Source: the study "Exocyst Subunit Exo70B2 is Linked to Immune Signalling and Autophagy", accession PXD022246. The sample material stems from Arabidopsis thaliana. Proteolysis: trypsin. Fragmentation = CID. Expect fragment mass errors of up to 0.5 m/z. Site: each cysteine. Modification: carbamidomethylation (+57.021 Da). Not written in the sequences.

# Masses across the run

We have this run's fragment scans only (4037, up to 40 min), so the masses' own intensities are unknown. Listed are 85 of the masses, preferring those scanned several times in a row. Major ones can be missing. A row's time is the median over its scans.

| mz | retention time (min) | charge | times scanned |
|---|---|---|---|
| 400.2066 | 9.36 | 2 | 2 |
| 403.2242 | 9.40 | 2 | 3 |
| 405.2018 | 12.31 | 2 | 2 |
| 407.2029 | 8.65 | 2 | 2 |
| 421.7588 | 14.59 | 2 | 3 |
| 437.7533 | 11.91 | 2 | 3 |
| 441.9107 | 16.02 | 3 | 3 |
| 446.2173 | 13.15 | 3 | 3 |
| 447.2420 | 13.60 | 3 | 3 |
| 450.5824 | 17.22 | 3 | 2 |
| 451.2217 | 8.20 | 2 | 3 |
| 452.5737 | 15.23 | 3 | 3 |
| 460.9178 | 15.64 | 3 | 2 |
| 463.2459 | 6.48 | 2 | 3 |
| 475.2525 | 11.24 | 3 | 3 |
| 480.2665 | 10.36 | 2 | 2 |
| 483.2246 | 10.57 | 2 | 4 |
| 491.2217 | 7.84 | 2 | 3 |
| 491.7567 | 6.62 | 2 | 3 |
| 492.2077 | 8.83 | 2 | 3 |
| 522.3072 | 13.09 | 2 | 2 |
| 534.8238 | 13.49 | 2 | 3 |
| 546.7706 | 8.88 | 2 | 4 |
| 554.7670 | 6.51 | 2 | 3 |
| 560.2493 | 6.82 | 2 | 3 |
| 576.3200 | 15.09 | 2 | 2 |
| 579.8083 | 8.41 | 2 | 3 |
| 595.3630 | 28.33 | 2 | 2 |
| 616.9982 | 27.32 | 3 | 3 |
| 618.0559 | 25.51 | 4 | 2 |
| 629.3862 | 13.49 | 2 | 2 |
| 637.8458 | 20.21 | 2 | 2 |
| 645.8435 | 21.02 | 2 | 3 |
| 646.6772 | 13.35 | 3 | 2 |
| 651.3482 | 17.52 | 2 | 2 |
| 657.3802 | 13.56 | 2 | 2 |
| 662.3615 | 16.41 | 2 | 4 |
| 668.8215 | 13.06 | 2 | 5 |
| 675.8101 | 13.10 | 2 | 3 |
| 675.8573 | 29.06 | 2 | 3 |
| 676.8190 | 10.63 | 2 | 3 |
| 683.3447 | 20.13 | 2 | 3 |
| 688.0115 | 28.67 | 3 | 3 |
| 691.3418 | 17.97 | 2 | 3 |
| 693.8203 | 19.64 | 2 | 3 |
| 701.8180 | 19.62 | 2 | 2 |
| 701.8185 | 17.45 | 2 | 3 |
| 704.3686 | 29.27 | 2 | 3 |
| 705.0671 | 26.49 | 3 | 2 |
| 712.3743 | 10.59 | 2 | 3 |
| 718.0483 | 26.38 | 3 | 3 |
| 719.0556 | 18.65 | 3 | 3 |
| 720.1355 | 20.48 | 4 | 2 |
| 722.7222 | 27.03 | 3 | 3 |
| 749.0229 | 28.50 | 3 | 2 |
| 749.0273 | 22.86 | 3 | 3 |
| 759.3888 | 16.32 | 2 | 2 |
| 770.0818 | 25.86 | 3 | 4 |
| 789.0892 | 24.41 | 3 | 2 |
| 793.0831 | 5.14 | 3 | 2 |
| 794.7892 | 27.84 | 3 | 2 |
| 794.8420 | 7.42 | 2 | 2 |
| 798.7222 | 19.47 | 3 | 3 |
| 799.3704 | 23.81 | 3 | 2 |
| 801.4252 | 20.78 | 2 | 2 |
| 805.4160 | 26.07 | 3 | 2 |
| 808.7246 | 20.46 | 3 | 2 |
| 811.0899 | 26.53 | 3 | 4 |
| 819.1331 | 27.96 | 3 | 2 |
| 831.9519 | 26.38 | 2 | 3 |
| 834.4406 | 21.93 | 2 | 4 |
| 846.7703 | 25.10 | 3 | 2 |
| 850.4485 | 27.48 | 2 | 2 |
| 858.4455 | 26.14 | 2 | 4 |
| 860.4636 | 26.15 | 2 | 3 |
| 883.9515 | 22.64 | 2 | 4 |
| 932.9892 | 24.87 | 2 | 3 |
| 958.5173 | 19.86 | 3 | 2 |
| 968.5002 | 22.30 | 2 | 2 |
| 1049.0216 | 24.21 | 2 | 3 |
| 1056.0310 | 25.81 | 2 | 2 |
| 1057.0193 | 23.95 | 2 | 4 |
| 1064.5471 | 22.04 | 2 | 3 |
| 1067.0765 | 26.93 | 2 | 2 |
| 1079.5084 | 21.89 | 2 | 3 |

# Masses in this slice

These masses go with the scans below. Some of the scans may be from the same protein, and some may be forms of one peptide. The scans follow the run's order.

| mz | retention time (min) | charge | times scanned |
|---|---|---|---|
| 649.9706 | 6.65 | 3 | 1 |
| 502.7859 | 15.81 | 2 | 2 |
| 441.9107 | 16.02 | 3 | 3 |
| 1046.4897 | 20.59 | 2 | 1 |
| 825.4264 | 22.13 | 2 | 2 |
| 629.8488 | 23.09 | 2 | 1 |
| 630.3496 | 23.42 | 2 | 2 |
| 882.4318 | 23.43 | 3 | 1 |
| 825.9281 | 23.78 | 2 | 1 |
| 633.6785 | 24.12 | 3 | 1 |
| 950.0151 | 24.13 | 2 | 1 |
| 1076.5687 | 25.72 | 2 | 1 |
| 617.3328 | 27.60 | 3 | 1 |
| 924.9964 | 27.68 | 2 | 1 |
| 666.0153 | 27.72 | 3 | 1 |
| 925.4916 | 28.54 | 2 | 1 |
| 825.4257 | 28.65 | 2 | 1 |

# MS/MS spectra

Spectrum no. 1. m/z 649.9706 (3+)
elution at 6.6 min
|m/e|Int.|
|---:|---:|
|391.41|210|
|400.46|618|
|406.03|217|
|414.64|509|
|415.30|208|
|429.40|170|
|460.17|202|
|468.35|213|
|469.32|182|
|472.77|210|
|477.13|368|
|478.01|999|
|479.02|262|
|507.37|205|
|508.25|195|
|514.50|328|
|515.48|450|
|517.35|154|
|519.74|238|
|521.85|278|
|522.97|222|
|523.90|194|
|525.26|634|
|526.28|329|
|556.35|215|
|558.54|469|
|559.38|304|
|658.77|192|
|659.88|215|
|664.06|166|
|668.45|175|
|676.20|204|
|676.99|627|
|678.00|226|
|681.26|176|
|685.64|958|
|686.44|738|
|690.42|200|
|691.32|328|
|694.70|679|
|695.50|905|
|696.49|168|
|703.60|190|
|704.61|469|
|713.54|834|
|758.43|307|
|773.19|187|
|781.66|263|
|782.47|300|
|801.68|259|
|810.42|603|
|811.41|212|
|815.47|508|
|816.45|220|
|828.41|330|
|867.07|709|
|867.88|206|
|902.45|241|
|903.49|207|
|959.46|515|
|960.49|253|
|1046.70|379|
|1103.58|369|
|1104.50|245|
Candidate peptides:
1. QSLGHGQHGSGSGQSPSPSR (very strong)
Protein: Hornerin (HRNR, Q86YZ3, Homo sapiens), a common contaminant
Fragment annotation: y7 (758.43), y8 (815.47), y10 (959.46), y12 (1103.58), y15^2 (713.54), y17^2 (810.42), y18^2 (867.07), b14^2 (659.88), b15^2 (703.60), b7-18 (690.42), y9 or b9 (902.45), y8+i (816.45), y10+i (960.49), y12+i (1104.50)

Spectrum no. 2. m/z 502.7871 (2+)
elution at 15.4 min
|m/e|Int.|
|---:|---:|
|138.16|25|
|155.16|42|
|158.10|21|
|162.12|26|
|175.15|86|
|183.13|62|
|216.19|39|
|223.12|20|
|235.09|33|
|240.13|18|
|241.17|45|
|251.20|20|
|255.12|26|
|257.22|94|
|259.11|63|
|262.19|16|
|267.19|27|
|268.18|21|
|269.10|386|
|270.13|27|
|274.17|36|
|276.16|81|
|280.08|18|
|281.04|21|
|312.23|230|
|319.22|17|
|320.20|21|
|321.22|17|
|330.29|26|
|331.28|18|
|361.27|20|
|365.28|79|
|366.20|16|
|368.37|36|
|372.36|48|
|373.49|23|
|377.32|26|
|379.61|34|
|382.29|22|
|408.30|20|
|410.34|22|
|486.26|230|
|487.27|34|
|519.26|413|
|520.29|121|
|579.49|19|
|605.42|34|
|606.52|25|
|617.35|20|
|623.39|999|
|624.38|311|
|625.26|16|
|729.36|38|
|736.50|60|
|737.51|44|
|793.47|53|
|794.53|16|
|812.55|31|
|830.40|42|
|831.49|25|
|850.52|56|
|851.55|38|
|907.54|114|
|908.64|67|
Candidate peptides:
1. PGGGIHPITR (very strong)
Protein: Exocyst complex component EXO70B2 (EXO70B2, Q9LMJ4) (or a close relative)
Fragment annotation: y1 (175.15), y2 (276.16), y4 (486.26), y5 (623.39), y5^2 (312.23), y6 (736.50), y7 (793.47), y8 (850.52), y9 (907.54), b2 (155.16), b4 (269.10), b5 (382.29), b6 (519.26), b8 (729.36), b9 (830.40), y1-17 (158.10), y2-17 (259.11), y5-18 (605.42), b4-18 (251.20), b9-18 (812.55), a4 (241.17), y4+i (487.27), b6+i (520.29), y5+i (624.38), y7+i (794.53), b9+i (831.49), y8+i (851.55), y9+i (908.64)

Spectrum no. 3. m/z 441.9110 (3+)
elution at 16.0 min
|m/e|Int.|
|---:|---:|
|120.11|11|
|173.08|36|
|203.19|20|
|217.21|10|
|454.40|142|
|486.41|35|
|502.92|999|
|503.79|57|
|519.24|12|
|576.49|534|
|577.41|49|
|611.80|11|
Candidate peptides:
1. TAFPGGGIHPITR (strong)
Protein: Exocyst complex component EXO70B2 (EXO70B2, Q9LMJ4)
Fragment annotation: y4 (486.41), y9^2 (454.40), y10^2 (502.92), y11^2 (576.49), b2 (173.08), imm F (120.11)

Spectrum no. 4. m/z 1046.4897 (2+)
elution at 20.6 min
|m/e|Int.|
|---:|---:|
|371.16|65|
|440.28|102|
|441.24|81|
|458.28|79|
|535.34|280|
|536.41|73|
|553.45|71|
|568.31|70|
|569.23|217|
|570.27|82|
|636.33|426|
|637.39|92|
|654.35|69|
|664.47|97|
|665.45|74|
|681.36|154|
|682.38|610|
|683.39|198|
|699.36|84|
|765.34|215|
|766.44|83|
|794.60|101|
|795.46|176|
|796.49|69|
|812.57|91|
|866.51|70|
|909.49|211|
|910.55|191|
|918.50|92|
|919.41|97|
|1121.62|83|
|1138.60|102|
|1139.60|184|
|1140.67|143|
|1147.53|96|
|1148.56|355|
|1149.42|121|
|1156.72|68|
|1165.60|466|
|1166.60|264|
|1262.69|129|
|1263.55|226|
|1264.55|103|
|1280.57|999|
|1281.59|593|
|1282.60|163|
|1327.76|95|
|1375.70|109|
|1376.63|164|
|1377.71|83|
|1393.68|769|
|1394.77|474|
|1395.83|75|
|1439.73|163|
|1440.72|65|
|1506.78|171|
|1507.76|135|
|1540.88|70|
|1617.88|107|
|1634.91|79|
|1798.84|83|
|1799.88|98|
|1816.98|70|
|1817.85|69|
Candidate peptides:
1. QSLEQILDQTGNETGSDTR (very strong)
Protein: Exocyst complex component EXO70B2 (EXO70B2, Q9LMJ4)
Fragment annotation: y5 (535.34), y6 (636.33), y7 (765.34), y11 (1165.60), y12 (1280.57), y13 (1393.68), y14 (1506.78), y15 (1634.91), b4 (458.28), b6 (699.36), b7 (812.57), b10 (1156.72), b12 (1327.76), b17 (1816.98), y9-18 (918.50), y9-17 (919.41), y11-18 (1147.53), y11-17 (1148.56), y12-17 (1263.55), y13-18 (1375.70), y13-17 (1376.63), y15-17 (1617.88), b4-18 (440.28), b5-18 (568.31), b5-17 (569.23), b6-18 (681.36), b6-17 (682.38), b7-18 (794.60), b7-17 (795.46), b8-18 (909.49), b10-18 (1138.60), b10-17 (1139.60), b13-17 (1439.73), b14-17 (1540.88), b17-18 (1798.84), y5+i (536.41), b5-17+i (570.27), y6+i (637.39), b6-17+i (683.39), y7+i (766.44), b7-17+i (796.49), b10-17+i (1140.67), y11-17+i (1149.42), y11+i (1166.60), y12-17+i (1264.55), y12+i (1281.59), y13-17+i (1377.71), y13+i (1394.77), b13-17+i (1440.72), y14+i (1507.76), b17+i (1817.85)

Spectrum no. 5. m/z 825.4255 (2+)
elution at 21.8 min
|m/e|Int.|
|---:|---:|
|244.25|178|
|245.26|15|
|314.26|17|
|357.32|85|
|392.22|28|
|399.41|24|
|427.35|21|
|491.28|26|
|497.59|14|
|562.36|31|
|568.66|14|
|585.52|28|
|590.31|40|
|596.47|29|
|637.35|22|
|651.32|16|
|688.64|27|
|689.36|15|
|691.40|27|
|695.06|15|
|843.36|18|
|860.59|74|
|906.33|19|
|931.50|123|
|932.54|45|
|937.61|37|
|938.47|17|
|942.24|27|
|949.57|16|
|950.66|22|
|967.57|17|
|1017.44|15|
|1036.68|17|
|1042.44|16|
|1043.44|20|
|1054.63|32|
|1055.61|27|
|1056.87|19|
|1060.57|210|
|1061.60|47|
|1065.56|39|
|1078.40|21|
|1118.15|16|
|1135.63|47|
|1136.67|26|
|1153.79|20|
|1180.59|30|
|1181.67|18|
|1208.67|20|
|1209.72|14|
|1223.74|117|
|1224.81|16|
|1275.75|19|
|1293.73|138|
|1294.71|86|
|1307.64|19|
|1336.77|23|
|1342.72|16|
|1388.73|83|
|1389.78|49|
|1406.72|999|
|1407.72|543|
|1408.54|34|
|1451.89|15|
Candidate peptides:
1. VVDLYEAM(+15.99)QDLIPK (very strong)
Protein: Exocyst complex component EXO70B2 (EXO70B2, Q9LMJ4)
Fragment annotation: y2 (244.25), y3 (357.32), y5 (585.52), y7 (860.59), y8 (931.50), y9 (1060.57), y10 (1223.74), y11 (1336.77), b4 (427.35), b5 (590.31), b8 (937.61), b9 (1065.56), b10 (1180.59), b11 (1293.73), b12 (1406.72), b12-18 (1388.73), a4 (399.41), a5 (562.36), a6 (691.40), y8+i (932.54), b8+i (938.47), y9+i (1061.60), b10+i (1181.67), y10+i (1224.81), b11+i (1294.71), b12+i (1407.72)

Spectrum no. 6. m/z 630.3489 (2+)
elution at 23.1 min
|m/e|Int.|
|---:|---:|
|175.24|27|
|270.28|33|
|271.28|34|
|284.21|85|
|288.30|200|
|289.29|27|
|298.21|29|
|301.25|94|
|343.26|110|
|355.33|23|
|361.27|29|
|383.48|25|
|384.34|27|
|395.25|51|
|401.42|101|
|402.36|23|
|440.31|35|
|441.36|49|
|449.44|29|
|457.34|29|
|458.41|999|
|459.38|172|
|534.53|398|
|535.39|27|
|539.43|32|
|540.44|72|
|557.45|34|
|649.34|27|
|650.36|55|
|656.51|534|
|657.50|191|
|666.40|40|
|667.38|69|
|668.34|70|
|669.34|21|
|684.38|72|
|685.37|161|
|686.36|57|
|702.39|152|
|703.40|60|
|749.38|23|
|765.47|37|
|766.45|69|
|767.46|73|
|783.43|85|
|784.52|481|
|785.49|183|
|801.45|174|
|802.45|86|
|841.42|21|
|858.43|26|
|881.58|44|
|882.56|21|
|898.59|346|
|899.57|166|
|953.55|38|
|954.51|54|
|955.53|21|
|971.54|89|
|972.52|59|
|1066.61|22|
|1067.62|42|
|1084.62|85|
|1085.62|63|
Candidate peptides:
1. SSWNQVVGLLR at M+1 (very strong)
Protein: Exocyst complex component EXO70B2 (EXO70B2, Q9LMJ4)
Fragment annotation: y2 (288.30), y3 (401.42), y4 (458.41), y5 (557.45), y6 (656.51), y7 (784.52), y8 (898.59), b3 (361.27), b6 (702.39), b7 (801.45), b8 (858.43), b9 (971.54), y2-18 (270.28), y2-17 (271.28), y3-17 (384.34), y4-18 (440.31), y4-17 (441.36), y5-18 (539.43), y5-17 (540.44), y7-17 (767.46), y8-17 (881.58), b3-18 (343.26), b4-18 (457.34), b6-18 (684.38), b6-17 (685.37), b7-18 (783.43), b8-17 (841.42), b9-18 (953.55), b9-17 (954.51), b10-18 (1066.61), b10 or y9 (1084.62), y3+i (402.36), y4+i (459.38), y6+i (657.50), b6-17+i (686.36), b6+i (703.40), y7+i (785.49), b7+i (802.45), y8-17+i (882.56), y8+i (899.57), b9-17+i (955.53), b9+i (972.52)

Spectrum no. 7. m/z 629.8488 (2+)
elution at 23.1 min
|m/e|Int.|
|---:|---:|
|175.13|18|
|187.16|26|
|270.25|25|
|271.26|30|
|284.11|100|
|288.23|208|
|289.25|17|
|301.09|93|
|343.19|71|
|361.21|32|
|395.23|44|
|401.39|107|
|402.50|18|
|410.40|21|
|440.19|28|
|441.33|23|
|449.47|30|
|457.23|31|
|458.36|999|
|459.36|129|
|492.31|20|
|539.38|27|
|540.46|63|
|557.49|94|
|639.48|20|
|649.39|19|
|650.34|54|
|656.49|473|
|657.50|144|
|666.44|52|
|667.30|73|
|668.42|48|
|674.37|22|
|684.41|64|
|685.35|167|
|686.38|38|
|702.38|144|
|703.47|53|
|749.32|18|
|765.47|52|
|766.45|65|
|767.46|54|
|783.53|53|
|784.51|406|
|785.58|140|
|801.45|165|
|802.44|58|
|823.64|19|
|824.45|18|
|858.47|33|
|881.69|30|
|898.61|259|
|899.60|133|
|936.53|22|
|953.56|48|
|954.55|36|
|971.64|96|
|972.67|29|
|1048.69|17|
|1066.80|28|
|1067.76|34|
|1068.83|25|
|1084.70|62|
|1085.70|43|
Candidate peptides:
1. SSWNQVVGLLR (very strong)
Protein: Exocyst complex component EXO70B2 (EXO70B2, Q9LMJ4)
Fragment annotation: y2 (288.23), y3 (401.39), y4 (458.36), y5 (557.49), y6 (656.49), y7 (784.51), y8 (898.61), b3 (361.21), b6 (702.38), b7 (801.45), b8 (858.47), b9 (971.64), y2-18 (270.25), y2-17 (271.26), y5-18 (539.38), y5-17 (540.46), y6-17 (639.48), b3-18 (343.19), b4-18 (457.23), b6-18 (684.41), b6-17 (685.35), b7-18 (783.53), b9-18 (953.56), a6 (674.37), y3+i (402.50), y4+i (459.36), y6+i (657.50), b6-17+i (686.38), b6+i (703.47), y7+i (785.58), b7+i (802.44), y8+i (899.60), b9+i (972.67)

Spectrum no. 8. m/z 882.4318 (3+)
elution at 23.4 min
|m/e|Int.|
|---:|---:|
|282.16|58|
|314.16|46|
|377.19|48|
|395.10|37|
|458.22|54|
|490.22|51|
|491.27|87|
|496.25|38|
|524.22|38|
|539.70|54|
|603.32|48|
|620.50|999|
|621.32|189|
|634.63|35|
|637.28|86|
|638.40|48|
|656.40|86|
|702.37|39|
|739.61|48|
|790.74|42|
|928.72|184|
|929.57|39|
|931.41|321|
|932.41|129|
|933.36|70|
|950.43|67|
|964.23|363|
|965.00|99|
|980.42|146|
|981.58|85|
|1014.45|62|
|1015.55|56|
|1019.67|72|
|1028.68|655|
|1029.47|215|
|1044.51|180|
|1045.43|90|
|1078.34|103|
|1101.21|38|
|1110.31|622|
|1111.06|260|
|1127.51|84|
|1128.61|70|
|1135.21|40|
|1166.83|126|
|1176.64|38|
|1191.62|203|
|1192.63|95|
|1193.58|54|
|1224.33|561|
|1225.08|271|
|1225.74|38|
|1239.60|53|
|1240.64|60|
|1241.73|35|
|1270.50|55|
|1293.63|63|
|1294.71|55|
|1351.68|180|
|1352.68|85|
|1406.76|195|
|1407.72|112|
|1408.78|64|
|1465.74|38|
Compared with scan 5, the neutral mass is about 995.44 Da heavier. Shared peaks include scan 5's b11 and b12. Moved by the same mass: scan 5's y2 to 1239.60 (y10 here).
Candidate peptides:
1. VVDLYEAM(+15.99)QDLIPKM(+15.99)ETLFSDR (very strong)
Protein: Exocyst complex component EXO70B2 (EXO70B2, Q9LMJ4)
Fragment annotation: y3 (377.19), y4 (524.22), y5 (637.28), y8 (1014.45), y10 (1239.60), y10^2 (620.50), y12 (1465.74), y15^2 (928.72), y16^2 (964.23), y17^2 (1028.68), y18^2 (1110.31), y19^2 (1166.83), y20^2 (1224.33), b3 (314.16), b11 (1293.63), b12 (1406.76), b19^2 (1135.21), y17-18^2 (1019.67), b11+i (1294.71), b12+i (1407.72)

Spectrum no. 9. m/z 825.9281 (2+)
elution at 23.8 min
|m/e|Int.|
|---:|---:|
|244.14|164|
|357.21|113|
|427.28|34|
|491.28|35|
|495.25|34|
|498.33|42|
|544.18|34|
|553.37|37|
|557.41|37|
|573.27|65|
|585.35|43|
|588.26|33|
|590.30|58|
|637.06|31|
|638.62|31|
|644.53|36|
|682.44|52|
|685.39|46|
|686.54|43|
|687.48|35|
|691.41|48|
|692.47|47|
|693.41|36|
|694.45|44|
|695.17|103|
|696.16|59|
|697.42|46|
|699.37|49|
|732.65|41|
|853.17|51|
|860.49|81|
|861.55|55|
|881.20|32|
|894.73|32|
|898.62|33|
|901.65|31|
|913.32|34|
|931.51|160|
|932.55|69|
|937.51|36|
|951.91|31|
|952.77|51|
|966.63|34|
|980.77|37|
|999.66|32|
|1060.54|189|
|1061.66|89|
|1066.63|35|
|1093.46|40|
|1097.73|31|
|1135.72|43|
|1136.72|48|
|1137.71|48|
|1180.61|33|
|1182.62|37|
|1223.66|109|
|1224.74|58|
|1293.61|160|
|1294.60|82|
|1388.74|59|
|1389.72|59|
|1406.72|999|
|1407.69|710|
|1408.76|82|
Candidate peptides:
1. VVDLYEAM(+15.99)QDLIPK at M+1 (very strong)
Protein: Exocyst complex component EXO70B2 (EXO70B2, Q9LMJ4)
Fragment annotation: y2 (244.14), y3 (357.21), y5 (585.35), y7 (860.49), y8 (931.51), y9 (1060.54), y10 (1223.66), b4 (427.28), b5 (590.30), b8 (937.51), b10 (1180.61), b11 (1293.61), b12 (1406.72), b12-18 (1388.74), a6 (691.41), y7+i (861.55), y8+i (932.55), y9+i (1061.66), y10+i (1224.74), b11+i (1294.60), b12+i (1407.69)

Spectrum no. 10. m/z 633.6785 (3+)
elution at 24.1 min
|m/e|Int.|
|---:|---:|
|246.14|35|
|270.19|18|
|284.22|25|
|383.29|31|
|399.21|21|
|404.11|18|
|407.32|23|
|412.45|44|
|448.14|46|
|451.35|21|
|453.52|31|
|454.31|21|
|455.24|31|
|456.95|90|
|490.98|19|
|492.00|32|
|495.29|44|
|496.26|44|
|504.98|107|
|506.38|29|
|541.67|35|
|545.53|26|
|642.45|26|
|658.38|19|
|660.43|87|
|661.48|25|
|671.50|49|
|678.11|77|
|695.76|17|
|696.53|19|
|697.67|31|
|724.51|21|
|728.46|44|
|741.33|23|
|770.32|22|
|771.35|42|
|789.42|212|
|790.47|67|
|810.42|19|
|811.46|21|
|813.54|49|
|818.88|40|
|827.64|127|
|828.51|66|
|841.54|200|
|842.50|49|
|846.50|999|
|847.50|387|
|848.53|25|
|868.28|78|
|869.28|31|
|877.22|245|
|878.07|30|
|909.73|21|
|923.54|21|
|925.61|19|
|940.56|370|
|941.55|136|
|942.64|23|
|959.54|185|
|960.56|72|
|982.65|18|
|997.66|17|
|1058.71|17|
Candidate peptides:
1. AKDNELGLVLGEDWIVK (very strong)
Protein: Exocyst complex component EXO70B2 (EXO70B2, Q9LMJ4)
Fragment annotation: y2 (246.14), y4 (545.53), y5 (660.43), y6 (789.42), y7 (846.50), y8 (959.54), y9 (1058.71), b7 (728.46), b8 (841.54), b9 (940.56), b15^2 (827.64), b16^2 (877.22), y5-18 (642.45), b9-17 (923.54), y5+i (661.48), y6+i (790.47), b8+i (842.50), y7+i (847.50), b9+i (941.55), y8+i (960.56)

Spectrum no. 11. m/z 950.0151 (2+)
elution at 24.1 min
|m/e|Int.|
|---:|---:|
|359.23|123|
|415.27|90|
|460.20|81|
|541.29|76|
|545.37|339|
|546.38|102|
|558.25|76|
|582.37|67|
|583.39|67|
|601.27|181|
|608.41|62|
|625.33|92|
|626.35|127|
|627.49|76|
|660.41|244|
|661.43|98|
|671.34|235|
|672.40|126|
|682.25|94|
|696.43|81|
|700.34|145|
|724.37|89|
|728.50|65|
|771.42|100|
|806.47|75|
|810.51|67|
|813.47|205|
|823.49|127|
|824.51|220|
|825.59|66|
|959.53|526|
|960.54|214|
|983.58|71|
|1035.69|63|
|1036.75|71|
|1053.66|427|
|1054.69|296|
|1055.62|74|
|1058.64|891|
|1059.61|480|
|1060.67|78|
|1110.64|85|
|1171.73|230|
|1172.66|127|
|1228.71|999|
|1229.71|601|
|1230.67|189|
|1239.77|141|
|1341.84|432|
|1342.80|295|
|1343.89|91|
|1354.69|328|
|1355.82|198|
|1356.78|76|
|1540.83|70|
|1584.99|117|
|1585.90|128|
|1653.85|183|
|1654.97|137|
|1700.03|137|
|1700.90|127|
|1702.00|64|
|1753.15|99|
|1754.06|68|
Same neutral mass as scan 10, at another charge and at about the same time. The peaks in common include that scan's b7, y4, y5, y8 and y9.
Candidate peptides:
1. AKDNELGLVLGEDWIVK (very strong)
Protein: Exocyst complex component EXO70B2 (EXO70B2, Q9LMJ4)
Fragment annotation: y3 (359.23), y4 (545.37), y5 (660.41), y8 (959.53), y9 (1058.64), y10 (1171.73), y11 (1228.71), y12 (1341.84), y14 (1584.99), y15 (1700.03), b5 (558.25), b6 (671.34), b7 (728.50), b10 (1053.66), b11 (1110.64), b12 (1239.77), b13 (1354.69), b14 (1540.83), b15 (1653.85), y6-18 (771.42), b5-17 (541.29), b8-18 (823.49), b8-17 (824.51), b10-18 (1035.69), a7 (700.34), a8 (813.47), y4+i (546.38), y5+i (661.43), b6+i (672.40), b8-17+i (825.59), y8+i (960.54), b10+i (1054.69), y9+i (1059.61), y10+i (1172.66), y11+i (1229.71), y12+i (1342.80), b13+i (1355.82), y14+i (1585.90), b15+i (1654.97), y15+i (1700.90)

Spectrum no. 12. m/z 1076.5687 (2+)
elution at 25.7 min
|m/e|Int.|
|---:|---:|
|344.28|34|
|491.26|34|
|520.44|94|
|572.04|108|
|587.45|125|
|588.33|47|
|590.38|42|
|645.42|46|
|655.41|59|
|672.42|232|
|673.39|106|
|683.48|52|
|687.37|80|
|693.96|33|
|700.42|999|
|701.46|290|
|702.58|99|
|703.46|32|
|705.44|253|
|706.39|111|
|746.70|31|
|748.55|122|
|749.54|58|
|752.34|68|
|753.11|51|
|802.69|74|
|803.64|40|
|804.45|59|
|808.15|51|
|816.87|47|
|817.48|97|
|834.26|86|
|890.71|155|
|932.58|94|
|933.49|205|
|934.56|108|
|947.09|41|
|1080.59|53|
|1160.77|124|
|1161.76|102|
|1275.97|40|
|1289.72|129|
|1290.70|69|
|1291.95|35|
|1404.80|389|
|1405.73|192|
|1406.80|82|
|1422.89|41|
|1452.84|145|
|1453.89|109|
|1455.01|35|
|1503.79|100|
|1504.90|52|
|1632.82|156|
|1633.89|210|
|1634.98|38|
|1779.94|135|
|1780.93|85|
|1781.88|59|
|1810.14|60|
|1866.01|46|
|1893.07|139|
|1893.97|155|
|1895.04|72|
Candidate peptides:
1. RGEPFIPYTVEDVEFIIK (very strong)
Protein: Exocyst complex component EXO70B2 (EXO70B2, Q9LMJ4)
Fragment annotation: y4 (520.44), y6 (748.55), y12 (1452.84), y15 (1810.14), b5 (587.45), b6 (700.42), b10 (1160.77), b11 (1289.72), b11^2 (645.42), b12 (1404.80), b13 (1503.79), b14 (1632.82), b15 (1779.94), b15^2 (890.71), b16 (1893.07), b16^2 (947.09), b6-17 (683.48), b10-18^2 (572.04), a6 (672.42), a8 (932.58), b5+i (588.33), b6+i (701.46), y6+i (749.54), b10+i (1161.76), b11+i (1290.70), b12+i (1405.73), y12+i (1453.89), b13+i (1504.90), b15+i (1780.93), b16+i (1893.97)

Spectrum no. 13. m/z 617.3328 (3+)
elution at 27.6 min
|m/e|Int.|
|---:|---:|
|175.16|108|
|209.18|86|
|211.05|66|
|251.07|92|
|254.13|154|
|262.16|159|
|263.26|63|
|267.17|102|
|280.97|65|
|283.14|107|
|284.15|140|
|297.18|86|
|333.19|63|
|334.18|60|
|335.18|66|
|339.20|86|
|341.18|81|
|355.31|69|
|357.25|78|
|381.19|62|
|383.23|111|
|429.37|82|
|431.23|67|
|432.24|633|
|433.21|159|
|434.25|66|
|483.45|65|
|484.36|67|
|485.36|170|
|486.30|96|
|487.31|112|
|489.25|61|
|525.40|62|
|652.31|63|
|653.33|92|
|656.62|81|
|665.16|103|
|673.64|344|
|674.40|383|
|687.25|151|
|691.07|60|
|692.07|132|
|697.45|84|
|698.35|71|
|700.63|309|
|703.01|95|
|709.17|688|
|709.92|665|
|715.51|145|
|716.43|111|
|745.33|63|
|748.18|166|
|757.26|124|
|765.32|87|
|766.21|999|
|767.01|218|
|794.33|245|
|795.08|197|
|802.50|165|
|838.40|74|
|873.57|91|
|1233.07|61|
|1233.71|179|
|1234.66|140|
Candidate peptides:
1. GTTTQLLNFADAIALGSR at M+1 (strong)
2. GTTTQLLN(+0.98)FADAIALGSR (very weak)
Either deamidation, or the instrument picked a heavier isotope.
Protein: Exocyst complex component EXO70B2 (EXO70B2, Q9LMJ4)
Fragment annotation for the leading candidate: y1 (175.16), y2 (262.16), y4 (432.24), y7 (687.25), y8 (802.50), y9 (873.57), y14^2 (745.33), b5 (489.25), b7 (715.51), b12 (1233.71), b13^2 (673.64), b14^2 (709.17), b15^2 (766.21), b16^2 (794.33), y5-18 (485.36), b7-18 (697.45), b13-18^2 (665.16), b14-18^2 (700.63), a4 (333.19), y4+i (433.21), b12+i (1234.66)

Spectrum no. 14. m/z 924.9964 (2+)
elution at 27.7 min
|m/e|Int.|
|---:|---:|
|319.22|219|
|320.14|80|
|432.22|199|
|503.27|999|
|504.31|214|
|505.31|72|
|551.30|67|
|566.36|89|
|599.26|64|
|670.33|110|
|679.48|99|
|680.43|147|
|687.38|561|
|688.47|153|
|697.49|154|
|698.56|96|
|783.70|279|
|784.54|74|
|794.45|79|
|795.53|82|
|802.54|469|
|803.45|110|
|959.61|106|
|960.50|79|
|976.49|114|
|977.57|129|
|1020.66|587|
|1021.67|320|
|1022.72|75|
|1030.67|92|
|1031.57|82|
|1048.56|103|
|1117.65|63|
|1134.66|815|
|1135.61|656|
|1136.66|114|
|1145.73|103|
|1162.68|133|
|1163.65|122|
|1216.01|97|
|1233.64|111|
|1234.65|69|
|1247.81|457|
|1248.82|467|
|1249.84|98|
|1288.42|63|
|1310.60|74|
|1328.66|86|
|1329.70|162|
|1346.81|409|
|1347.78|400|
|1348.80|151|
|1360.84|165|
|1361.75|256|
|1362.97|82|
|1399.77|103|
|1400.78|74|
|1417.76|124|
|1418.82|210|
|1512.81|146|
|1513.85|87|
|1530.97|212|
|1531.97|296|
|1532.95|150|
Candidate peptides:
1. GTTTQLLNFADAIALGSR (very strong)
Protein: Exocyst complex component EXO70B2 (EXO70B2, Q9LMJ4)
Fragment annotation: y3 (319.22), y4 (432.22), y5 (503.27), y7 (687.38), y8 (802.54), y10 (1020.66), y11 (1134.66), y12 (1247.81), y13 (1360.84), y15^2 (795.53), b9 (976.49), b11 (1162.68), b12 (1233.64), b13 (1346.81), b14 (1417.76), b15 (1530.97), y11-17 (1117.65), b7-18 (697.49), b9-17 (959.61), b10-17 (1030.67), b13-18 (1328.66), b13-17 (1329.70), b14-18 (1399.77), b15-18 (1512.81), y5+i (504.31), y7+i (688.47), y8+i (803.45), b9-17+i (960.50), y10+i (1021.67), y11+i (1135.61), b11+i (1163.65), b12+i (1234.65), b13+i (1347.78)

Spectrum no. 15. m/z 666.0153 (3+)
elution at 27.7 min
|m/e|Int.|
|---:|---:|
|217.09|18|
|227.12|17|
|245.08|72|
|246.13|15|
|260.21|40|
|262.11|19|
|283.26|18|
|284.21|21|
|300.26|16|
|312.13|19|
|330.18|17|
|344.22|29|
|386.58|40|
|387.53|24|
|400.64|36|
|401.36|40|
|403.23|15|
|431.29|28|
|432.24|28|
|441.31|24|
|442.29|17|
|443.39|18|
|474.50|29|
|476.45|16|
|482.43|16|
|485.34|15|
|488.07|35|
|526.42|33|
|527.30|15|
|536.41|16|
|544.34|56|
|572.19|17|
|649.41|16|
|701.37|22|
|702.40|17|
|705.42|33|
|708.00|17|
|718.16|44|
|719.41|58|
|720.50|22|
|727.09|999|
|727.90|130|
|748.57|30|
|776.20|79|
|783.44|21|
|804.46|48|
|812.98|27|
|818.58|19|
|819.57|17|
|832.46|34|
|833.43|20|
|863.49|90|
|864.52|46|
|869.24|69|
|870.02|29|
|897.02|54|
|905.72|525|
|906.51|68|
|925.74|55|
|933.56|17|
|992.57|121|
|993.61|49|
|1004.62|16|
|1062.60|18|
Compared with scan 12, this peptide measures about 156.10 Da lighter. Recurring here: scan 12's y6. Shifted by that mass: that scan's b5 to 431.29 (b4 here), b6 to 544.34 (b5 here).
Candidate peptides:
1. GEPFIPYTVEDVEFIIK (very strong)
Protein: Exocyst complex component EXO70B2 (EXO70B2, Q9LMJ4)
Fragment annotation: y2 (260.21), y6 (748.57), y7 (863.49), y7^2 (432.24), y8 (992.57), y12^2 (727.09), y13^2 (783.44), y15^2 (905.72), b3 (284.21), b4 (431.29), b5 (544.34), b7 (804.46), b16^2 (925.74), y7+i (864.52), y8+i (993.61)

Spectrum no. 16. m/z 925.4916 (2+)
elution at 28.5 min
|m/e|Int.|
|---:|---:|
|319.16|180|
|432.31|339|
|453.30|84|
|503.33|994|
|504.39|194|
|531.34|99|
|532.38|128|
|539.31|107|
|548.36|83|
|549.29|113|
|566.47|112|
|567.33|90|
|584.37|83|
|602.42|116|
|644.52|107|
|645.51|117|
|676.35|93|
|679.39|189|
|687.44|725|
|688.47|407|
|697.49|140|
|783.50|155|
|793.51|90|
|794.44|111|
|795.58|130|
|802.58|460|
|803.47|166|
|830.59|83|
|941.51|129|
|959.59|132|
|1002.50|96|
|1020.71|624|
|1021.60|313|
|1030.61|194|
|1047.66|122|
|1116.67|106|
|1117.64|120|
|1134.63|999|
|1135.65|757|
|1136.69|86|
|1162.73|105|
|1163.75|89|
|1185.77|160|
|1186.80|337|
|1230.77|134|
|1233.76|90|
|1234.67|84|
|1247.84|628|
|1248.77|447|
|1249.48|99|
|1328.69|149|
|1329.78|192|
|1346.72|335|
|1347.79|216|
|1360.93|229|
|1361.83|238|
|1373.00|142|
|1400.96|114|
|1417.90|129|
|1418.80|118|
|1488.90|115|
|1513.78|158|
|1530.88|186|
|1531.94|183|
Candidate peptides:
1. GTTTQLLNFADAIALGSR at M+1 (very strong)
Protein: Exocyst complex component EXO70B2 (EXO70B2, Q9LMJ4)
Fragment annotation: y3 (319.16), y4 (432.31), y5 (503.33), y7 (687.44), y8 (802.58), y10 (1020.71), y11 (1134.63), y12 (1247.84), y13 (1360.93), y14 (1488.90), y15^2 (795.58), b6 (602.42), b10 (1047.66), b11 (1162.73), b12 (1233.76), b13 (1346.72), b14 (1417.90), b15 (1530.88), y11-18 (1116.67), y11-17 (1117.64), b6-18 (584.37), b7-18 (697.49), b9-17 (959.59), b10-17 (1030.61), b13-18 (1328.69), b13-17 (1329.78), b15-17 (1513.78), y5+i (504.39), y7+i (688.47), y8+i (803.47), y10+i (1021.60), y11+i (1135.65), b11+i (1163.75), b12+i (1234.67), y12+i (1248.77), b13+i (1347.79), y13+i (1361.83), b14+i (1418.80), b15+i (1531.94)

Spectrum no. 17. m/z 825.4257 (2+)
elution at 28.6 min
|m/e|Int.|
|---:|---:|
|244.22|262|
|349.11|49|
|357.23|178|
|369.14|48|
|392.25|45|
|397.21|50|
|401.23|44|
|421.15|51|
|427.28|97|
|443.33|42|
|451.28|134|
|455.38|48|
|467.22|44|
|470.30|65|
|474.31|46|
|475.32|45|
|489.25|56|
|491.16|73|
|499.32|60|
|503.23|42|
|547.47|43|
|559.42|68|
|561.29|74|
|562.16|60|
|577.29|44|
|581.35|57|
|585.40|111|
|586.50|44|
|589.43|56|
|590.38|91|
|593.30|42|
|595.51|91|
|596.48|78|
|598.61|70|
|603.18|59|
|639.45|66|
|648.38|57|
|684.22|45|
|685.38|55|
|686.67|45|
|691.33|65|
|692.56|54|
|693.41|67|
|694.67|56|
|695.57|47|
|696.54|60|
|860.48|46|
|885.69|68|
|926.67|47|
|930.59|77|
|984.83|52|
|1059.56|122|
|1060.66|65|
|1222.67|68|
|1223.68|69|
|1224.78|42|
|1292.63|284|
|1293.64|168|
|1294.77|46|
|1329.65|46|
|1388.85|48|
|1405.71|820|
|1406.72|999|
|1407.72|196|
Same precursor as scan 5, but 7 min later. Recurring here: that scan's b4, b5, b12, y2, y3, y5, y7 and y10.
Candidate peptides:
1. VVDLYEAM(+15.99)QDLIPK (very strong)
Protein: Exocyst complex component EXO70B2 (EXO70B2, Q9LMJ4)
Fragment annotation: y2 (244.22), y3 (357.23), y4 (470.30), y5 (585.40), y7 (860.48), y10 (1223.68), b4 (427.28), b5 (590.38), b12 (1406.72), b12-18 (1388.85), a6 (691.33), y5+i (586.50), y10+i (1224.78), b12+i (1407.72)

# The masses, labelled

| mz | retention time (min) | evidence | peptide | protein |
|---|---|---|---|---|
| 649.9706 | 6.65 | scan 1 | QSLGHGQHGSGSGQSPSPSR | HRNR of Homo sapiens, a contaminant |
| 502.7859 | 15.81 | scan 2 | PGGGIHPITR | EXO70B2 (or a close relative) |
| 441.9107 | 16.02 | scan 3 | TAFPGGGIHPITR | EXO70B2 |
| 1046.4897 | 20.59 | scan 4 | QSLEQILDQTGNETGSDTR | EXO70B2 |
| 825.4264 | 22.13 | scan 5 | VVDLYEAM(+15.99)QDLIPK | EXO70B2 |
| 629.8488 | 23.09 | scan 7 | SSWNQVVGLLR | EXO70B2 |
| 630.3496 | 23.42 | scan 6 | SSWNQVVGLLR at M+1 | EXO70B2 |
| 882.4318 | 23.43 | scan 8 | VVDLYEAM(+15.99)QDLIPKM(+15.99)ETLFSDR | EXO70B2 |
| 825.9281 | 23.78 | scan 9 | VVDLYEAM(+15.99)QDLIPK at M+1 | EXO70B2 |
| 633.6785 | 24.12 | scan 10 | AKDNELGLVLGEDWIVK | EXO70B2 |
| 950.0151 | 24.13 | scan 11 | AKDNELGLVLGEDWIVK | EXO70B2 |
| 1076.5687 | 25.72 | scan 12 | RGEPFIPYTVEDVEFIIK | EXO70B2 |
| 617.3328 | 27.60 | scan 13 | GTTTQLLNFADAIALGSR at M+1 | EXO70B2 |
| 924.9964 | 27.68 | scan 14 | GTTTQLLNFADAIALGSR | EXO70B2 |
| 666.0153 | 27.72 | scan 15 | GEPFIPYTVEDVEFIIK | EXO70B2 |
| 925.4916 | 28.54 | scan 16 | GTTTQLLNFADAIALGSR at M+1 | EXO70B2 |
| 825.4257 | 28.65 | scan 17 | VVDLYEAM(+15.99)QDLIPK | EXO70B2 |

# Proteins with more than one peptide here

- Scans 2, 3, 4, 5, 6, 7, 8, 9, 10, 11, 12, 13, 14, 15, 16 and 17: 10 peptides of Exocyst complex component EXO70B2 (EXO70B2, Q9LMJ4). These scans cover residues 291-308, 316-337, 375-387, 401-419, 464-480, 495-505 and 574-591 of its 599 residues. 1 of the peptides could also come from a close relative.